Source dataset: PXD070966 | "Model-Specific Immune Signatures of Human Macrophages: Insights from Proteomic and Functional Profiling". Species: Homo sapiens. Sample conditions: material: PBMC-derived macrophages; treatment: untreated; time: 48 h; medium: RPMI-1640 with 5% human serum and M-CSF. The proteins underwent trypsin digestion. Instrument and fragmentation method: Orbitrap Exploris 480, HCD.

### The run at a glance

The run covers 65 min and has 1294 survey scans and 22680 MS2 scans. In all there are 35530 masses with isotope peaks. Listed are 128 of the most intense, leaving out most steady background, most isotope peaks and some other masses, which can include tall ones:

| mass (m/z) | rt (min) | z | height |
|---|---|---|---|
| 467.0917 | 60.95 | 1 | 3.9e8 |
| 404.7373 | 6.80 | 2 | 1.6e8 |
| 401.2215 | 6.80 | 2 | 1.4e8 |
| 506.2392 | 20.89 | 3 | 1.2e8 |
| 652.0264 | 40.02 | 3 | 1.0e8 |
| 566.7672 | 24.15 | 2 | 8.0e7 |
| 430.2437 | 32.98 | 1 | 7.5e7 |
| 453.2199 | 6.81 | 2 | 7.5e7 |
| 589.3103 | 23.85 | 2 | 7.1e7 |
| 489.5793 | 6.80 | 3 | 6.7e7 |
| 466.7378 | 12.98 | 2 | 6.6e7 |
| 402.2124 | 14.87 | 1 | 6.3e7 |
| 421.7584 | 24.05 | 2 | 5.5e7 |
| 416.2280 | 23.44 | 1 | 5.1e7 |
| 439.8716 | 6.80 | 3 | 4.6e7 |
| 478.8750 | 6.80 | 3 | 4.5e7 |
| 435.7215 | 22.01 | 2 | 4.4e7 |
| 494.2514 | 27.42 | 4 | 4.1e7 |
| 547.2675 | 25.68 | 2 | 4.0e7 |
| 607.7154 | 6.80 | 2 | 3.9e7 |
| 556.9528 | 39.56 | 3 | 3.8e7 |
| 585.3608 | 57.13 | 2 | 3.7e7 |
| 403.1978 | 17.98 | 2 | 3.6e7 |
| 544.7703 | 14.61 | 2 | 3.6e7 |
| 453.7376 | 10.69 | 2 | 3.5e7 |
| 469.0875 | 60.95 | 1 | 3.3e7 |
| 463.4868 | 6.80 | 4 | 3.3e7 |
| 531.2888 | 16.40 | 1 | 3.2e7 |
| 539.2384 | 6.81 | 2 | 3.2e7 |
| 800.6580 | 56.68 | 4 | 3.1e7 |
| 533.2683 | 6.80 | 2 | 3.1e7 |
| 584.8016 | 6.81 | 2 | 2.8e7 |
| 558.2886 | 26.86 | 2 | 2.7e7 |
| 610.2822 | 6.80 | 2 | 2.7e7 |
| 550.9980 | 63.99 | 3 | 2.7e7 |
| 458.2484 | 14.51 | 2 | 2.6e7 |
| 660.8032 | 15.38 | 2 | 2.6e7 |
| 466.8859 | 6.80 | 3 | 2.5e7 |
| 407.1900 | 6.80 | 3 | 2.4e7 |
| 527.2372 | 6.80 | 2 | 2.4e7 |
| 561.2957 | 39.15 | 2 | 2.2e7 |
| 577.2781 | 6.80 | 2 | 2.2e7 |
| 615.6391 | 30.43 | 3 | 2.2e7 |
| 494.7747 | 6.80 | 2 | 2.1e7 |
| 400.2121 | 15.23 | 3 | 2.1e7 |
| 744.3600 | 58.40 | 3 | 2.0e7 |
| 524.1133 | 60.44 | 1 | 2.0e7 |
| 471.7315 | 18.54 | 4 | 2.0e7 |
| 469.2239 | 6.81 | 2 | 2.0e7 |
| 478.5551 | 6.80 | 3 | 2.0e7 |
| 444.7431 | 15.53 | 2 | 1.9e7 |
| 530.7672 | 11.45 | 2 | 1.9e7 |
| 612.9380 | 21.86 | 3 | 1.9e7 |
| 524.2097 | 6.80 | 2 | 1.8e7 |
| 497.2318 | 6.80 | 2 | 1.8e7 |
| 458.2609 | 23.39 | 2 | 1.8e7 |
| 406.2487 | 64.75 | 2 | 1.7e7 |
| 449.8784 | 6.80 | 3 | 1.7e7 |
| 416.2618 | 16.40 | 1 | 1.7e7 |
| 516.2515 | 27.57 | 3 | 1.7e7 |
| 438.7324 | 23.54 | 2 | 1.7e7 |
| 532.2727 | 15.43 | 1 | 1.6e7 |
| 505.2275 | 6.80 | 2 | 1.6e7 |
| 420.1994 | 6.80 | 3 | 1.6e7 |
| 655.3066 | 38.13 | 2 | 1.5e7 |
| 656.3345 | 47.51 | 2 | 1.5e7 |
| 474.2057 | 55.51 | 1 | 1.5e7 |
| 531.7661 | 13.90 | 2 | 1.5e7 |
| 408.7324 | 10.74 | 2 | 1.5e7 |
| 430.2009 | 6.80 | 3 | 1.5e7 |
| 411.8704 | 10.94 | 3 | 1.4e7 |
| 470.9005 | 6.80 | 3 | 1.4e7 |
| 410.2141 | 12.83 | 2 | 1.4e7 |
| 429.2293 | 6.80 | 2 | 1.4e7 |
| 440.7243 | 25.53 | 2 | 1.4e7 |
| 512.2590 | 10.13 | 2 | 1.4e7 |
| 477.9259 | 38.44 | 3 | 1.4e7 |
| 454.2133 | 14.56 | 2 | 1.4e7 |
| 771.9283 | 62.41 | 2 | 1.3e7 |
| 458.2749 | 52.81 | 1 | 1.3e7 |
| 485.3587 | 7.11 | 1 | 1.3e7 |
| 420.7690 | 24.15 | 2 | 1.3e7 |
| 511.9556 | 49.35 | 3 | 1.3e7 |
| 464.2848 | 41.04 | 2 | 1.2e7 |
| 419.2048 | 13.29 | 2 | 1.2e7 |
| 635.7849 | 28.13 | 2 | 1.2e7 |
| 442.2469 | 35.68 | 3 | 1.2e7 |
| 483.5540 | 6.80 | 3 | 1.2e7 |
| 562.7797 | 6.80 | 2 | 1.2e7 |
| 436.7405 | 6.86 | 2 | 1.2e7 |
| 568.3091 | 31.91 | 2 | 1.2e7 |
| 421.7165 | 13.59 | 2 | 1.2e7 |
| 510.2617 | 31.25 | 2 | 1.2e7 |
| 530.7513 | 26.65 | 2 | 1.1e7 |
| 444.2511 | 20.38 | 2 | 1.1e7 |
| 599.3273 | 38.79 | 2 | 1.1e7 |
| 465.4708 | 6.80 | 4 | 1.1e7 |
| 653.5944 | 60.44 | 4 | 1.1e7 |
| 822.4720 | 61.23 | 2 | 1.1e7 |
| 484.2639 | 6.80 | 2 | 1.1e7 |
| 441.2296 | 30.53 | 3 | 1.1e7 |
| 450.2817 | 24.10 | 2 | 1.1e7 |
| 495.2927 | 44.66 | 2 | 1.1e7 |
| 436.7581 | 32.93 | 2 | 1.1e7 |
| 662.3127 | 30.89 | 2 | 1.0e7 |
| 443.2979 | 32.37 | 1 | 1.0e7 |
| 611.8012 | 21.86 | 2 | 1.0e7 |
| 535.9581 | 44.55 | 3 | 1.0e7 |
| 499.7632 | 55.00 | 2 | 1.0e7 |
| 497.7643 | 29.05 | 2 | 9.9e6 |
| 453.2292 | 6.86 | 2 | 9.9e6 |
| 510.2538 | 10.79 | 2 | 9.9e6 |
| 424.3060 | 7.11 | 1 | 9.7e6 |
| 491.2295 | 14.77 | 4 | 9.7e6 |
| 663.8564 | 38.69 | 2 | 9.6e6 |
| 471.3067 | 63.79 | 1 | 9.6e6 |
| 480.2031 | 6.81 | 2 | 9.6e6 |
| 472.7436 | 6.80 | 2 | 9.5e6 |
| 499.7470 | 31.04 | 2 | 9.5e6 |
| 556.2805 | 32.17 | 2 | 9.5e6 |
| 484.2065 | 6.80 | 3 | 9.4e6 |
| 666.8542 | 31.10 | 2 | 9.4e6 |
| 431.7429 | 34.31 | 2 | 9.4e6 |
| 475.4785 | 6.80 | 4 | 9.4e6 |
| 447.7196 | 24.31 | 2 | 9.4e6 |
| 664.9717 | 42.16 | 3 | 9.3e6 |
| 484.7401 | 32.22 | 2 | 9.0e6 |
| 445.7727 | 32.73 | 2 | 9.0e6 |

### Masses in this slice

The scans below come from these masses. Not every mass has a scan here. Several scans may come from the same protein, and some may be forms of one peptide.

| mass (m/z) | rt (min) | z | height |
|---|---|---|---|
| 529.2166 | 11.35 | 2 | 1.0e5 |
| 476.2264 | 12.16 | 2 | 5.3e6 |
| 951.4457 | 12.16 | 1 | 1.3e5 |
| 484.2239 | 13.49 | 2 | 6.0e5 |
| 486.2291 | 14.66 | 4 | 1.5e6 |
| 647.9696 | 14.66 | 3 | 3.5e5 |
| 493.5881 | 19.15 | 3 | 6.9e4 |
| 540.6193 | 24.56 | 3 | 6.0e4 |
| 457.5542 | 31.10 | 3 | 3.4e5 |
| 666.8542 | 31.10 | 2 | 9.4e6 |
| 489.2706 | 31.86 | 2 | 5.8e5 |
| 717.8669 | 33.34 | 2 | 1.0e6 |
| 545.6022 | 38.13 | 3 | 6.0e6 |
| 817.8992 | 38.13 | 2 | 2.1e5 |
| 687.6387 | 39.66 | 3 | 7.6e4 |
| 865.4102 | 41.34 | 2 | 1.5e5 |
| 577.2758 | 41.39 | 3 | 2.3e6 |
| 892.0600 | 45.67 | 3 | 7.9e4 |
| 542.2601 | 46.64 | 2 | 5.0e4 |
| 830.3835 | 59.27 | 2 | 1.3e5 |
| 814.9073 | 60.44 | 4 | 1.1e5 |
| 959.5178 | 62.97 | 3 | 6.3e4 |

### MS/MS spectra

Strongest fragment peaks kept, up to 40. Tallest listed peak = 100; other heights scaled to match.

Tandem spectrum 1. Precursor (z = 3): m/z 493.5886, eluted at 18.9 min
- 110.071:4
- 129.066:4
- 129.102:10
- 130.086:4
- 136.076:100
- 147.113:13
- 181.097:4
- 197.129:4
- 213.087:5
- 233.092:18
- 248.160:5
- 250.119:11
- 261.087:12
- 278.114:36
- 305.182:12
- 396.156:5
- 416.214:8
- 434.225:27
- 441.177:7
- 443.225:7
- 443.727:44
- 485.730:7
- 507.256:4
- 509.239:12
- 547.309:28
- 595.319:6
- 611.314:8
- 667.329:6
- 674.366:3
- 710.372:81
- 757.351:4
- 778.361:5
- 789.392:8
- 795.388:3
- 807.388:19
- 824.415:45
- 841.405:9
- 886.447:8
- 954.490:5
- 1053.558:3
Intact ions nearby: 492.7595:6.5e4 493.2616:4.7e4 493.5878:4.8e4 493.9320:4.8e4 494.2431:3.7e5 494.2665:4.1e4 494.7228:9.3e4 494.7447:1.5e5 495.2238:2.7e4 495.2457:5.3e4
Interpreted peaks: 129.102 (y1-H2O+); 130.086 (y1-NH3+); 136.076 (immonium Y); 147.113 (y1+); 595.319 (b5-H2O+); 667.329 (y5+); 778.361 (y6-NH3+); 795.388 (y6+)
Likeliest peptide: ENLK[Carbamidomethyl]AAQEEYVK, probability 0.35

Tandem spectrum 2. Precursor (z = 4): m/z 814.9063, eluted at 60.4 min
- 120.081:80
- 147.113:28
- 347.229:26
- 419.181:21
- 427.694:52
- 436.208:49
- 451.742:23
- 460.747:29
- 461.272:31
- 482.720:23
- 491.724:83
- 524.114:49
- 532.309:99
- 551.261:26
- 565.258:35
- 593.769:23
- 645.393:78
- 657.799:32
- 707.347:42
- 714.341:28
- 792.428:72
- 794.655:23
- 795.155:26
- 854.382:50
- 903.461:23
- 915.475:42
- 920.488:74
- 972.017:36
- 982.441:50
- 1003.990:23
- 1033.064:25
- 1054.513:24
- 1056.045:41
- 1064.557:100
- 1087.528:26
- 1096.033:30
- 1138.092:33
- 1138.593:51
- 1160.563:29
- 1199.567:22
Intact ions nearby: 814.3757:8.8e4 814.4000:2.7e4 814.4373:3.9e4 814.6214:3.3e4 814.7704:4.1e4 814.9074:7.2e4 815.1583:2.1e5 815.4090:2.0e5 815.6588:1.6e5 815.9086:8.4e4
Interpreted peaks: 120.081 (immonium F); 147.113 (y1+); 347.229 (y3+); 419.181 (b7-NH3++); 427.694 (b7++); 451.742 (y8-H2O++); 460.747 (y8++); 461.272 (y4+); 482.720 (b8-H2O++); 491.724 (b8++); 532.309 (y5+); 565.258 (b9++); 593.769 (b10++); 645.393 (y6+); 657.799 (b11++); 707.347 (b6+); 714.341 (b12++); 792.428 (y7+); 854.382 (b7+); 903.461 (y8-NH3+); 915.475 (y16++); 920.488 (y8+); 972.017 (y17++); 982.441 (b8+); 1003.990 (b17++); 1054.513 (b18++); 1056.045 (y19-NH3++); 1064.557 (y19++); 1096.033 (b19-H2O++); 1138.092 (y20++); 1138.593 (y20++ 13C); 1160.563 (b20-NH3++)
Likeliest peptide: QLHEQAM[Oxidation]QFGQLLTHLDTTQQM[Oxidation]IANSLK, probability 0.95

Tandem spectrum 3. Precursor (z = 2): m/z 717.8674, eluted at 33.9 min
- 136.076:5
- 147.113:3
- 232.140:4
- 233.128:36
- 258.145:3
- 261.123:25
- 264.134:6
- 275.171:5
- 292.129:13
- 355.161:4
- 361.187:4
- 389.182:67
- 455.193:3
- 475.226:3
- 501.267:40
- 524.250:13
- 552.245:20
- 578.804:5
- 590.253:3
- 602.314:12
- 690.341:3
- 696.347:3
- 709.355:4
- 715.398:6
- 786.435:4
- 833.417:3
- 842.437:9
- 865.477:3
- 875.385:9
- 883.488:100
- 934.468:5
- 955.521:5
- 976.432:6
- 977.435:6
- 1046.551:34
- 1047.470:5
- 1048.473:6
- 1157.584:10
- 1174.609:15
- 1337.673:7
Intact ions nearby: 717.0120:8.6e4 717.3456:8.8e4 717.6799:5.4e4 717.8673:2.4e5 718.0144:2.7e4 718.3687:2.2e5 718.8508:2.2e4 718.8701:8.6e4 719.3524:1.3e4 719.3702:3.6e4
Interpreted peaks: 136.076 (immonium Y); 147.113 (y1+); 233.128 (a2+); 258.145 (y2-NH3+); 261.123 (b2+); 264.134 (int. YQ-CO); 275.171 (y2+); 292.129 (int. YQ); 355.161 (int. PEQ); 361.187 (a3+); 389.182 (b3+); 455.193 (int. YQY); 501.267 (y4+); 524.250 (a4+); 552.245 (b4+); 578.804 (y10-H2O++); 602.314 (y5+); 709.355 (parent-NH3++); 715.398 (y6+); 786.435 (y7+); 833.417 (b7+); 865.477 (y8-H2O+); 883.488 (y8+); 934.468 (b8+); 1046.551 (y9+); 1157.584 (y10-NH3+); 1174.609 (y10+); 1337.673 (y11+)
Likeliest peptide: PYQYPALTPEQK, probability 0.99
Likely interfering peptide: VREITENLM[Oxidation]ATGDLDQDGR/3 at m/z 717.01, with 232.140 (y2+); 475.226 (y4+); 590.253 (y5+); 842.437 (b7+); 875.385 (y8+); 955.521 (b8+); 976.432 (y9+); 1047.470 (y10+)

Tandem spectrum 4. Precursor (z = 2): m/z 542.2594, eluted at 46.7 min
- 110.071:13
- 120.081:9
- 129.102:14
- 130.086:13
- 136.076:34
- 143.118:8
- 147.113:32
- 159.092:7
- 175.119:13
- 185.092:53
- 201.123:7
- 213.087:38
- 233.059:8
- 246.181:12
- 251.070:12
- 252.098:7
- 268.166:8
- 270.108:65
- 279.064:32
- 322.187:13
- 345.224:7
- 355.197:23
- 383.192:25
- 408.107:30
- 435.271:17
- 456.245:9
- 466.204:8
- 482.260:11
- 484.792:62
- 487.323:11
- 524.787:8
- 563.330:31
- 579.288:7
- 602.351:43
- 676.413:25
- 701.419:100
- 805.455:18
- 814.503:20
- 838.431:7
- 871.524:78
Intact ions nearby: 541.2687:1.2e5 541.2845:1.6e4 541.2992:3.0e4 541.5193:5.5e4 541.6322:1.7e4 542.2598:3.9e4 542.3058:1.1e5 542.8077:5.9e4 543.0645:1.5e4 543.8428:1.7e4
Interpreted peaks: 120.081 (immonium F); 175.119 (y1+); 251.070 (a2+); 279.064 (b2+); 322.187 (y2+); 408.107 (b3+); 435.271 (y3+); 563.330 (y4+); 676.413 (y5+); 805.455 (y6+)
Likeliest peptide: M[Dioxidation]DELQLFR, probability 0.90

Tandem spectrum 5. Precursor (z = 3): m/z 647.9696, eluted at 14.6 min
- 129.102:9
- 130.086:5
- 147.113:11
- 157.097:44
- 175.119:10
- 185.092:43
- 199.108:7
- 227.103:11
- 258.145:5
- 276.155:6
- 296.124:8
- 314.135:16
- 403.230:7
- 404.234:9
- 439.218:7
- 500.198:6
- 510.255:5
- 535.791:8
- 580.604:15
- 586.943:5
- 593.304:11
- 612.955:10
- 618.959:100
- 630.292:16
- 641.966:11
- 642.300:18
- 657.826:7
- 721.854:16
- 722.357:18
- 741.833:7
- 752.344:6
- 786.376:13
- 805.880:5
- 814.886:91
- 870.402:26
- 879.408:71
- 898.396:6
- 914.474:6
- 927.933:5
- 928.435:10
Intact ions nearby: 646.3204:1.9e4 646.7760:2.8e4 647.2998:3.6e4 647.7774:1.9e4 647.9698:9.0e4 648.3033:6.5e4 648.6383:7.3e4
Interpreted peaks: 129.102 (y1-H2O+); 130.086 (y1-NH3+); 147.113 (y1+); 157.097 (a2+); 185.092 (b2+); 199.108 (int. PE-CO); 227.103 (int. PE); 258.145 (y2-H2O+); 276.155 (y2+); 296.124 (b3-H2O+); 314.135 (b3+); 439.218 (y3+); 500.198 (b5+); 510.255 (y4+); 535.791 (y9++); 593.304 (y10++); 618.959 (y16+++); 630.292 (y5-NH3+); 641.966 (parent-H2O+++); 642.300 (parent-NH3+++); 657.826 (y11++); 721.854 (y12++); 722.357 (y12++ 13C); 752.344 (b14++); 786.376 (y13++); 805.880 (y14-H2O++); 814.886 (y14++); 870.402 (y15-H2O++); 879.408 (y15++); 898.396 (b16++); 914.474 (y8+); 927.933 (y16++); 928.435 (y16++ 13C)
Likeliest peptide: SPEGEQEDRPGLHAYEK, probability 0.99

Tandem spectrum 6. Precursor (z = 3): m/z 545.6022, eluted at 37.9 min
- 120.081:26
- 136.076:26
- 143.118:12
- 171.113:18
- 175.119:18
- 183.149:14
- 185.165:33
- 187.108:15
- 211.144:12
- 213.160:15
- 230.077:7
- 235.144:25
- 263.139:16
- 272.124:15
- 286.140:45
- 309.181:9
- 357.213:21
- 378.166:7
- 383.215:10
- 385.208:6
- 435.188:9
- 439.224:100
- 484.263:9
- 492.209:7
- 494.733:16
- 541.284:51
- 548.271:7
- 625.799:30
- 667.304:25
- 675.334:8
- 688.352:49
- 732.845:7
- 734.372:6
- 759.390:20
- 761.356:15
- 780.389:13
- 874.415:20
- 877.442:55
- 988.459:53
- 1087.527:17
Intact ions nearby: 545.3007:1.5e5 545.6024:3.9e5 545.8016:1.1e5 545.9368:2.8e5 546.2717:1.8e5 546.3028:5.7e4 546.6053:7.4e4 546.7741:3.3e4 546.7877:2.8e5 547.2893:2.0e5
Interpreted peaks: 120.081 (immonium F); 136.076 (immonium Y); 143.118 (a2+); 171.113 (b2+); 175.119 (y1+); 230.077 (int. ND); 235.144 (int. VY-CO); 263.139 (int. VY); 272.124 (int. GDV); 286.140 (b3+); 357.213 (a4+); 378.166 (int. DVY); 383.215 (y3+); 385.208 (b4+); 435.188 (int. GDVY); 484.263 (y4+); 492.209 (int. YVND); 494.733 (y9++); 541.284 (y5+); 548.271 (b5+); 625.799 (y11++); 675.334 (y12++); 688.352 (y6+); 732.845 (y13++); 759.390 (y7+); 761.356 (y14++); 874.415 (y8+); 988.459 (y9+); 1087.527 (y10+)
Likeliest peptide: LGDVYVNDAFGTAHR, probability 0.99

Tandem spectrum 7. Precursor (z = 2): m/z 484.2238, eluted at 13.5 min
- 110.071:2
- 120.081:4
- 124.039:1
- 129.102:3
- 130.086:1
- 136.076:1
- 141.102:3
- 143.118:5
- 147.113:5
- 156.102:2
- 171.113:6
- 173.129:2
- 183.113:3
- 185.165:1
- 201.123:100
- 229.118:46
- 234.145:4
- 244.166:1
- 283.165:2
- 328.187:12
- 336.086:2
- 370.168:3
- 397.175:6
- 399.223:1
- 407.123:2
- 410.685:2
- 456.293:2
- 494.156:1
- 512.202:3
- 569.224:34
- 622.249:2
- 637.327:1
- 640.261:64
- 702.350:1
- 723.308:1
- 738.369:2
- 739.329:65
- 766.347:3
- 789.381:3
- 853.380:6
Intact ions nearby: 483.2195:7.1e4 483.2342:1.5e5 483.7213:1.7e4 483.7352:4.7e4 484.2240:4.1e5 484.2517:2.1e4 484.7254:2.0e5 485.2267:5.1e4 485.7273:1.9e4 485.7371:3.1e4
Interpreted peaks: 129.102 (y1-H2O+); 130.086 (y1-NH3+); 143.118 (int. VA-CO); 147.113 (y1+); 171.113 (int. VA); 201.123 (a2+); 229.118 (b2+); 234.145 (y2+); 328.187 (b3+); 336.086 (int. GDM[Dioxidation]); 370.168 (y7++); 397.175 (y3+); 399.223 (b4+); 407.123 (int. AGDM[Dioxidation]); 512.202 (y4+); 569.224 (y5+); 622.249 (y6-H2O+); 640.261 (y6+); 739.329 (y7+)
Likeliest peptide: DIVAGDM[Dioxidation]SK, probability 0.90

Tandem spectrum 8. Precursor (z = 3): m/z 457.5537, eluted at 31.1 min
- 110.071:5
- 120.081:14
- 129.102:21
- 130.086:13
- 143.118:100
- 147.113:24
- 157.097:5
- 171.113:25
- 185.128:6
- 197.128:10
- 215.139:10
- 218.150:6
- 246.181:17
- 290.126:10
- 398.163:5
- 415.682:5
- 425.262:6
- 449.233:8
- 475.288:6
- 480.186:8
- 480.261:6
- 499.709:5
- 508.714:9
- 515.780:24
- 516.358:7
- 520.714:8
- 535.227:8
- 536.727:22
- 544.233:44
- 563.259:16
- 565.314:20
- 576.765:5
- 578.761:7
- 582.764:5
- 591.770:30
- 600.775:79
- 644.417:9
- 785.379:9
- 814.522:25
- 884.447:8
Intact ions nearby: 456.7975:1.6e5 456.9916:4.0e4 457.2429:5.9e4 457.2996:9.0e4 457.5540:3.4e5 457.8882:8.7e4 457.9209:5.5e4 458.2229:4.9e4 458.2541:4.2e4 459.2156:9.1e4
Interpreted peaks: 129.102 (y1-H2O+); 130.086 (y1-NH3+); 143.118 (a2+); 147.113 (y1+); 171.113 (b2+); 185.128 (int. LA); 218.150 (y2+); 415.682 (y8++); 475.288 (y5+); 499.709 (y10-H2O++); 508.714 (y10++); 535.227 (y11-H2O++); 544.233 (y11++); 591.770 (y12-H2O++); 600.775 (y12++)
Likeliest peptide: GILAADESTGSIAK plus a calcium ion in place of two protons (+37.947 Da), site not determined, probability 0.90

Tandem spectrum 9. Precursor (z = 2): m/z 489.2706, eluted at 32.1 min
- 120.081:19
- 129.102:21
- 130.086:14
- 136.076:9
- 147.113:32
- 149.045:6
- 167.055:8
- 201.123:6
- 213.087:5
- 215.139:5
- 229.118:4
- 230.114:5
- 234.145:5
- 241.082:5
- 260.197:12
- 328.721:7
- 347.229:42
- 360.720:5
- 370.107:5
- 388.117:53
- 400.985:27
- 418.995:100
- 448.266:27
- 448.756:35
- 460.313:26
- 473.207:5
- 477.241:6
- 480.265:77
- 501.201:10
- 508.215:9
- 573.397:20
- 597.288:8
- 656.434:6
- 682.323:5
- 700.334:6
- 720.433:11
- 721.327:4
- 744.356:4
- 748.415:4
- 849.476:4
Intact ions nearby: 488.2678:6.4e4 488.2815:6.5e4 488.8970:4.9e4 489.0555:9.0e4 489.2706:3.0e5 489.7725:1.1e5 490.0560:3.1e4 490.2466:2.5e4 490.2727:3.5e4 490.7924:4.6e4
Interpreted peaks: 129.102 (y1-H2O+); 130.086 (y1-NH3+); 147.113 (y1+); 201.123 (int. LS); 230.114 (a2+); 241.082 (b2-NH3+); 260.197 (y2+); 328.721 (y6-CH4SO++); 347.229 (y3+); 360.720 (y6++); 388.117 (b3-NH3+); 460.313 (y4+); 480.265 (parent-H2O++); 501.201 (b4-NH3+); 573.397 (y5+); 656.434 (y6-CH4SO+); 700.334 (b6-H2O+); 720.433 (y6+); 849.476 (y7+)
Likeliest peptide: QEM[Oxidation]LLSLK, probability 0.99

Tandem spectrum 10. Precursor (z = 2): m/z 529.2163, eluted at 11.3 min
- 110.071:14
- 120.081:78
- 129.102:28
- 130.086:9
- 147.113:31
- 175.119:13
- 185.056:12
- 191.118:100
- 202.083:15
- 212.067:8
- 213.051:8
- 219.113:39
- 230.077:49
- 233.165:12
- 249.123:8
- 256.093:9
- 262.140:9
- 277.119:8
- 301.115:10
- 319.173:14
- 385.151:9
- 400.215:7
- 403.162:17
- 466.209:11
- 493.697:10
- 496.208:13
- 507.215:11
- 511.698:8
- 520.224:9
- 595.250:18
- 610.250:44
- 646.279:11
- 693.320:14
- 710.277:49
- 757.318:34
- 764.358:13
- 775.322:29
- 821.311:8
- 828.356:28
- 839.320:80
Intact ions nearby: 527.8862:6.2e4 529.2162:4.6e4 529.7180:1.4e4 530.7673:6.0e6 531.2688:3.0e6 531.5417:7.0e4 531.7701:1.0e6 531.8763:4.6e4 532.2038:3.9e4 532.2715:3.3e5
Interpreted peaks: 120.081 (immonium F); 129.102 (y1-H2O+); 130.086 (y1-NH3+); 147.113 (y1+); 202.083 (a2+); 212.067 (b2-H2O+); 213.051 (b2-NH3+); 230.077 (b2+); 262.140 (y2+); 301.115 (b3+); 496.208 (y4+); 610.250 (y5+); 693.320 (y6-CH4SO+); 757.318 (y6+); 764.358 (y7-CH4SO+); 828.356 (y7+)
Likeliest peptide: DNAFNM[Oxidation]SDK, probability 0.99

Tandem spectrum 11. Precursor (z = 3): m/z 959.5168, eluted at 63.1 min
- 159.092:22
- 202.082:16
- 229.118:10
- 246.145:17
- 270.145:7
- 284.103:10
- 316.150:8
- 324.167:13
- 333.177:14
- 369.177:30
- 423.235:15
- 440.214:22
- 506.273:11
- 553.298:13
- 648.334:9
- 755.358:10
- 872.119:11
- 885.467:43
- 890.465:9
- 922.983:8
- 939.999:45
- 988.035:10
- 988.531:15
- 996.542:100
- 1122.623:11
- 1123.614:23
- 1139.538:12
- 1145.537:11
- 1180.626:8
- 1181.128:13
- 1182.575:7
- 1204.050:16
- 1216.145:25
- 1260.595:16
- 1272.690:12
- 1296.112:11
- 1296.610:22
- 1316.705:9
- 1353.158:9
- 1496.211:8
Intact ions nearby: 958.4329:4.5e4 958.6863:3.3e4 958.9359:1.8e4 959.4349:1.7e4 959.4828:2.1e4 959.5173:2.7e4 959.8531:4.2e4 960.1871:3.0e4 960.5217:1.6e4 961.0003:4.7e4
Interpreted peaks: 202.082 (int. SN); 229.118 (y2-NH3+); 246.145 (y2+); 316.150 (y3-NH3+); 324.167 (b3+); 333.177 (y3+); 369.177 (int. PGVD); 423.235 (b4+); 440.214 (int. PGVDA); 553.298 (int. PGVDAL); 648.334 (b14++); 885.467 (y9+); 890.465 (b18++); 939.999 (b19++); 988.035 (b20-NH3++); 988.531 (b20-NH3++ 13C); 996.542 (b20++); 1180.626 (b24++); 1181.128 (b24++ 13C); 1182.575 (b13+); 1216.145 (b25++); 1272.690 (b26++)
Likeliest peptide: VSHVSTGGGASLELLEGK[Carbamidomethyl]VLPGVDALSNI, probability 0.35

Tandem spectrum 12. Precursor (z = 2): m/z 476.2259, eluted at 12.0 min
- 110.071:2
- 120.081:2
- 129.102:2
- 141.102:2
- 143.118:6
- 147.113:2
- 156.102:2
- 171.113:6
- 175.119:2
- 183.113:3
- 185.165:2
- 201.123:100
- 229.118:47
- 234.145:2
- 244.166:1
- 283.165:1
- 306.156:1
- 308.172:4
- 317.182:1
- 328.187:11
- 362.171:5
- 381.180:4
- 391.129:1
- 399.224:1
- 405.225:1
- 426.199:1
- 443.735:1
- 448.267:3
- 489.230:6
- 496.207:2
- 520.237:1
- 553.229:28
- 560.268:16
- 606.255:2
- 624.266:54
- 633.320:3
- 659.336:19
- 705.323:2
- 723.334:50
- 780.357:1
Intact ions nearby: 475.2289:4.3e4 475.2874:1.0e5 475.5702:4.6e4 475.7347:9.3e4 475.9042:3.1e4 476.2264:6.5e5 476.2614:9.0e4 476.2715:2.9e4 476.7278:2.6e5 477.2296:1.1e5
Relative to scan 7, the neutral mass is about 16.00 Da lighter. Recurring here: that scan's b2+, b3+, b4+, y1+ and y2+. Moved by the same mass: scan 7's y3+ to 381.180, y4+ to 496.207, y5+ to 553.229, y6+ to 624.266, y7+ to 723.334.
Interpreted peaks: 129.102 (y1-H2O+); 143.118 (int. VA-CO); 147.113 (y1+); 171.113 (int. VA); 201.123 (a2+); 229.118 (b2+); 234.145 (y2+); 317.182 (y3-CH4SO+); 328.187 (b3+); 362.171 (y7++); 381.180 (y3+); 391.129 (int. AGDM[Oxidation]); 399.224 (b4+); 489.230 (y5-CH4SO+); 496.207 (y4+); 553.229 (y5+); 560.268 (y6-CH4SO+); 606.255 (y6-H2O+); 624.266 (y6+); 659.336 (y7-CH4SO+); 705.323 (y7-H2O+); 723.334 (y7+)
Likeliest peptide: DIVAGDM[Oxidation]SK, probability 0.99

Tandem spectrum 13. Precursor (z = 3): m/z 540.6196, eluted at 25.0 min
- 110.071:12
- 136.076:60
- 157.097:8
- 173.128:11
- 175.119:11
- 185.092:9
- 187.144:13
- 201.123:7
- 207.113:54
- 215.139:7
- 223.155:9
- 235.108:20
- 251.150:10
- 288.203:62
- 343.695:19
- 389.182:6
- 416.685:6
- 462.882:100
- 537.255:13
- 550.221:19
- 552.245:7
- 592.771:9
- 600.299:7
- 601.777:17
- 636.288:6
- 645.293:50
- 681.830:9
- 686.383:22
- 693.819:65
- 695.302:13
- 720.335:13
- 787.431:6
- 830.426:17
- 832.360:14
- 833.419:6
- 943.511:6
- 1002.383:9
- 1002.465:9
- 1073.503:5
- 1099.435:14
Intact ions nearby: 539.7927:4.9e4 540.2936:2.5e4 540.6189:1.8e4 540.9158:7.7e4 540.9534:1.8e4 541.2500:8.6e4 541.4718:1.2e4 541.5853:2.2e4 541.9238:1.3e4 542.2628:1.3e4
Interpreted peaks: 136.076 (immonium Y); 343.695 (y5++); 389.182 (b3+); 552.245 (b4+); 686.383 (y5+); 720.335 (b6+); 787.431 (y6+); 833.419 (b7+)
Likeliest peptide: PYQYPALTPEQK[Carbamidomethyl]K, probability 0.25 or PYQYPALTPEQKK[Carbamidomethyl], probability 0.10
Same sequence; the site is what is uncertain.

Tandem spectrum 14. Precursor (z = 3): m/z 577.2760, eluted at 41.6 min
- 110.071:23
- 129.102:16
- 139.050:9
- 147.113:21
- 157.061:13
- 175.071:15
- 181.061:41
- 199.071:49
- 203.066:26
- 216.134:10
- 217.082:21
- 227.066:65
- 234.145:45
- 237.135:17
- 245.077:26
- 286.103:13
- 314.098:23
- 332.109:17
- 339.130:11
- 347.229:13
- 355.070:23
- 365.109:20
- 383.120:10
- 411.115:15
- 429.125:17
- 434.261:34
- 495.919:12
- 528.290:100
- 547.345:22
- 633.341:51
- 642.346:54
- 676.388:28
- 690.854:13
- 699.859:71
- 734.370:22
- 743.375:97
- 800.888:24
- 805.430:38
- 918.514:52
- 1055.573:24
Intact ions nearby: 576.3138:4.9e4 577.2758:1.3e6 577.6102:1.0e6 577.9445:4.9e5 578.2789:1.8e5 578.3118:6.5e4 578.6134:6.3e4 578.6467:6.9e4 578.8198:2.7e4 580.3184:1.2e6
Interpreted peaks: 110.071 (immonium H); 129.102 (y1-H2O+); 147.113 (y1+); 175.071 (int. DS-CO); 203.066 (int. DS); 216.134 (y2-H2O+); 217.082 (a2+); 227.066 (b2-H2O+); 234.145 (y2+); 237.135 (int. VH); 245.077 (b2+); 314.098 (b3-H2O+); 332.109 (b3+); 347.229 (y3+); 429.125 (b4-H2O+); 434.261 (y4+); 495.919 (y13+++); 528.290 (y9++); 547.345 (y5+); 633.341 (y11-H2O++); 642.346 (y11++); 676.388 (y6+); 690.854 (y12-H2O++); 699.859 (y12++); 734.370 (y13-H2O++); 743.375 (y13++); 800.888 (y14++); 805.430 (y7+); 918.514 (y8+); 1055.573 (y9+)
Likeliest peptide: EDSDEVHLEELSLSK, probability 0.99

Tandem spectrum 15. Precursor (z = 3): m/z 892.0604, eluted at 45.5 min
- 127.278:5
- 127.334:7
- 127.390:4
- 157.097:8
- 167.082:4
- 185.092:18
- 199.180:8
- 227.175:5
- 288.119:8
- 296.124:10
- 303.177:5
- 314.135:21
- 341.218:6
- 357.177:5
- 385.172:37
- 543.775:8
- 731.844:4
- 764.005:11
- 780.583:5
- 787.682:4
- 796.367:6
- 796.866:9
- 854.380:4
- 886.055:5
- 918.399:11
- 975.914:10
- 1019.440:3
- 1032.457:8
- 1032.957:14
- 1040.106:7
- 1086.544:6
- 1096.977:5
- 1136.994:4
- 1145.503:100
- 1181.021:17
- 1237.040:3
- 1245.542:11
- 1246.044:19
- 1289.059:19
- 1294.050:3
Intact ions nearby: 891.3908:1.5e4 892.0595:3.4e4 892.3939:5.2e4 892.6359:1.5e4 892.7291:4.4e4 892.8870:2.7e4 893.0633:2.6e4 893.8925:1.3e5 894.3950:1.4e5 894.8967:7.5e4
Interpreted peaks: 157.097 (a2+); 167.082 (b2-H2O+); 185.092 (b2+); 288.119 (int. SEA); 296.124 (b3-H2O+); 303.177 (y2+); 314.135 (b3+); 357.177 (a4+); 385.172 (b4+); 543.775 (y8++); 731.844 (y12++); 787.682 (y20+++); 796.367 (y13++); 796.866 (y13++ 13C); 886.055 (parent-H2O+++); 918.399 (y15++); 975.914 (y16++); 1032.457 (y17++); 1032.957 (y17++ 13C); 1086.544 (y8+); 1096.977 (y18++); 1136.994 (y19-NH3++); 1145.503 (y19++); 1181.021 (y20++); 1237.040 (y21-NH3++); 1245.542 (y21++); 1246.044 (y21++ 13C); 1289.059 (y22++)
Likeliest peptide: PSEAPELDEDEGFGDWSQRPEQR, probability 0.99

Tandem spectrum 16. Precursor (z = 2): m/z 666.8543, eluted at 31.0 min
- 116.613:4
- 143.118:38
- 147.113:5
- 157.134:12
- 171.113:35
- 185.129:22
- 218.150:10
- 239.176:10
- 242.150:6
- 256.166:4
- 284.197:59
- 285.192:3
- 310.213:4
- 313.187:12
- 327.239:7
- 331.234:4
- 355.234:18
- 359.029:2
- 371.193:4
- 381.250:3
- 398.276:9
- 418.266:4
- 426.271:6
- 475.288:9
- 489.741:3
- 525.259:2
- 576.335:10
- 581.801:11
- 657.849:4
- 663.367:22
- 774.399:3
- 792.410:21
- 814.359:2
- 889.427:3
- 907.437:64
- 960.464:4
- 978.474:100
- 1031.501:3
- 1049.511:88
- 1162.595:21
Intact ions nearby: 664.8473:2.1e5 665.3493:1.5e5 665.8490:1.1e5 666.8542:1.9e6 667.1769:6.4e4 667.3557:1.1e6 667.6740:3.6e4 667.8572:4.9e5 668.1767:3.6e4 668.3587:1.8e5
Relative to scan 8, the neutral mass is about 37.95 Da lighter. The peaks in common include that scan's b2+, y1+, y2+ and y5+. Moved by the same mass, divided by the ion's charge: scan 8's y10++ to 489.741, y11++ to 525.259, y12++ to 581.801.
Interpreted peaks: 143.118 (a2+); 147.113 (y1+); 157.134 (int. LA-CO); 171.113 (b2+); 185.129 (int. LA); 218.150 (y2+); 256.166 (int. LAA); 284.197 (b3+); 327.239 (a4+); 331.234 (y3+); 355.234 (b4+); 371.193 (int. LAAD); 398.276 (a5+); 418.266 (y4+); 426.271 (b5+); 475.288 (y5+); 489.741 (y10++); 525.259 (y11++); 576.335 (y6+); 581.801 (y12++); 657.849 (parent-H2O++); 663.367 (y7+); 774.399 (y8-H2O+); 792.410 (y8+); 889.427 (y9-H2O+); 907.437 (y9+); 960.464 (y10-H2O+); 978.474 (y10+); 1031.501 (y11-H2O+); 1049.511 (y11+); 1162.595 (y12+)
Likeliest peptide: GILAADESTGSIAK, probability 0.99

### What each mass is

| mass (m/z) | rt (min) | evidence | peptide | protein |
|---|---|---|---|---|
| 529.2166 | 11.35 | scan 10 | DNAFNM[Oxidation]SDK | MOSPD2 |
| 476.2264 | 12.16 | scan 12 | DIVAGDM[Oxidation]SK | LSP1 |
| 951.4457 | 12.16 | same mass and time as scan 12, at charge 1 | DIVAGDM[Oxidation]SK | LSP1 |
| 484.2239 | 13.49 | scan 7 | DIVAGDM[Dioxidation]SK | LSP1 |
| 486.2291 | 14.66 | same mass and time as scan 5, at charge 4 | SPEGEQEDRPGLHAYEK | LSP1 |
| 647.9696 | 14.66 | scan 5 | SPEGEQEDRPGLHAYEK | LSP1 |
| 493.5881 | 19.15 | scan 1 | ENLK[Carbamidomethyl]AAQEEYVK (only a guess) | ALDOA, if the peptide is right |
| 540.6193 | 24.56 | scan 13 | PYQYPALTPEQK[Carbamidomethyl]K (only a guess) | ALDOA, if the peptide is right |
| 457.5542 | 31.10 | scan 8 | GILAADESTGSIAK with a calcium ion in place of two protons (+37.947 Da) (unlocalised) | ALDOA |
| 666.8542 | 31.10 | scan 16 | GILAADESTGSIAK | ALDOA |
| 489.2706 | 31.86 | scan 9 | QEM[Oxidation]LLSLK | LSP1 |
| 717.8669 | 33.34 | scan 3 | PYQYPALTPEQK | ALDOA |
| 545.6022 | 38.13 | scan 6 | LGDVYVNDAFGTAHR | PGK1 (or a close relative) |
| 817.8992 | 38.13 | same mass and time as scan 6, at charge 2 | LGDVYVNDAFGTAHR | PGK1 (or a close relative) |
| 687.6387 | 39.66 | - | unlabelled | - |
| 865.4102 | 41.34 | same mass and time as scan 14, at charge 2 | EDSDEVHLEELSLSK | LSP1 |
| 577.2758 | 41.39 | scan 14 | EDSDEVHLEELSLSK | LSP1 |
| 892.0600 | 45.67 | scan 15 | PSEAPELDEDEGFGDWSQRPEQR | LSP1 |
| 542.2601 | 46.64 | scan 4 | M[Dioxidation]DELQLFR | VCP |
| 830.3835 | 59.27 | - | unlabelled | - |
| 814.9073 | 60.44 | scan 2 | QLHEQAM[Oxidation]QFGQLLTHLDTTQQM[Oxidation]IANSLK | DCTN2 |
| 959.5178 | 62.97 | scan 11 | VSHVSTGGGASLELLEGK[Carbamidomethyl]VLPGVDALSNI (only a guess) | PGK1, if the peptide is right |

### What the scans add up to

- Scans 3, 8 and 16: 2 peptides of Fructose-bisphosphate aldolase A (ALDOA, P04075). These scans cover residues 2-13 and 29-42 of its 364 residues. Scans 1 and 13 may belong here too.
- Scans 5, 7, 9, 12, 14 and 15: 5 peptides of Lymphocyte-specific protein 1 (LSP1, P33241). These scans cover residues 61-91, 111-142 and 285-293 of its 339 residues.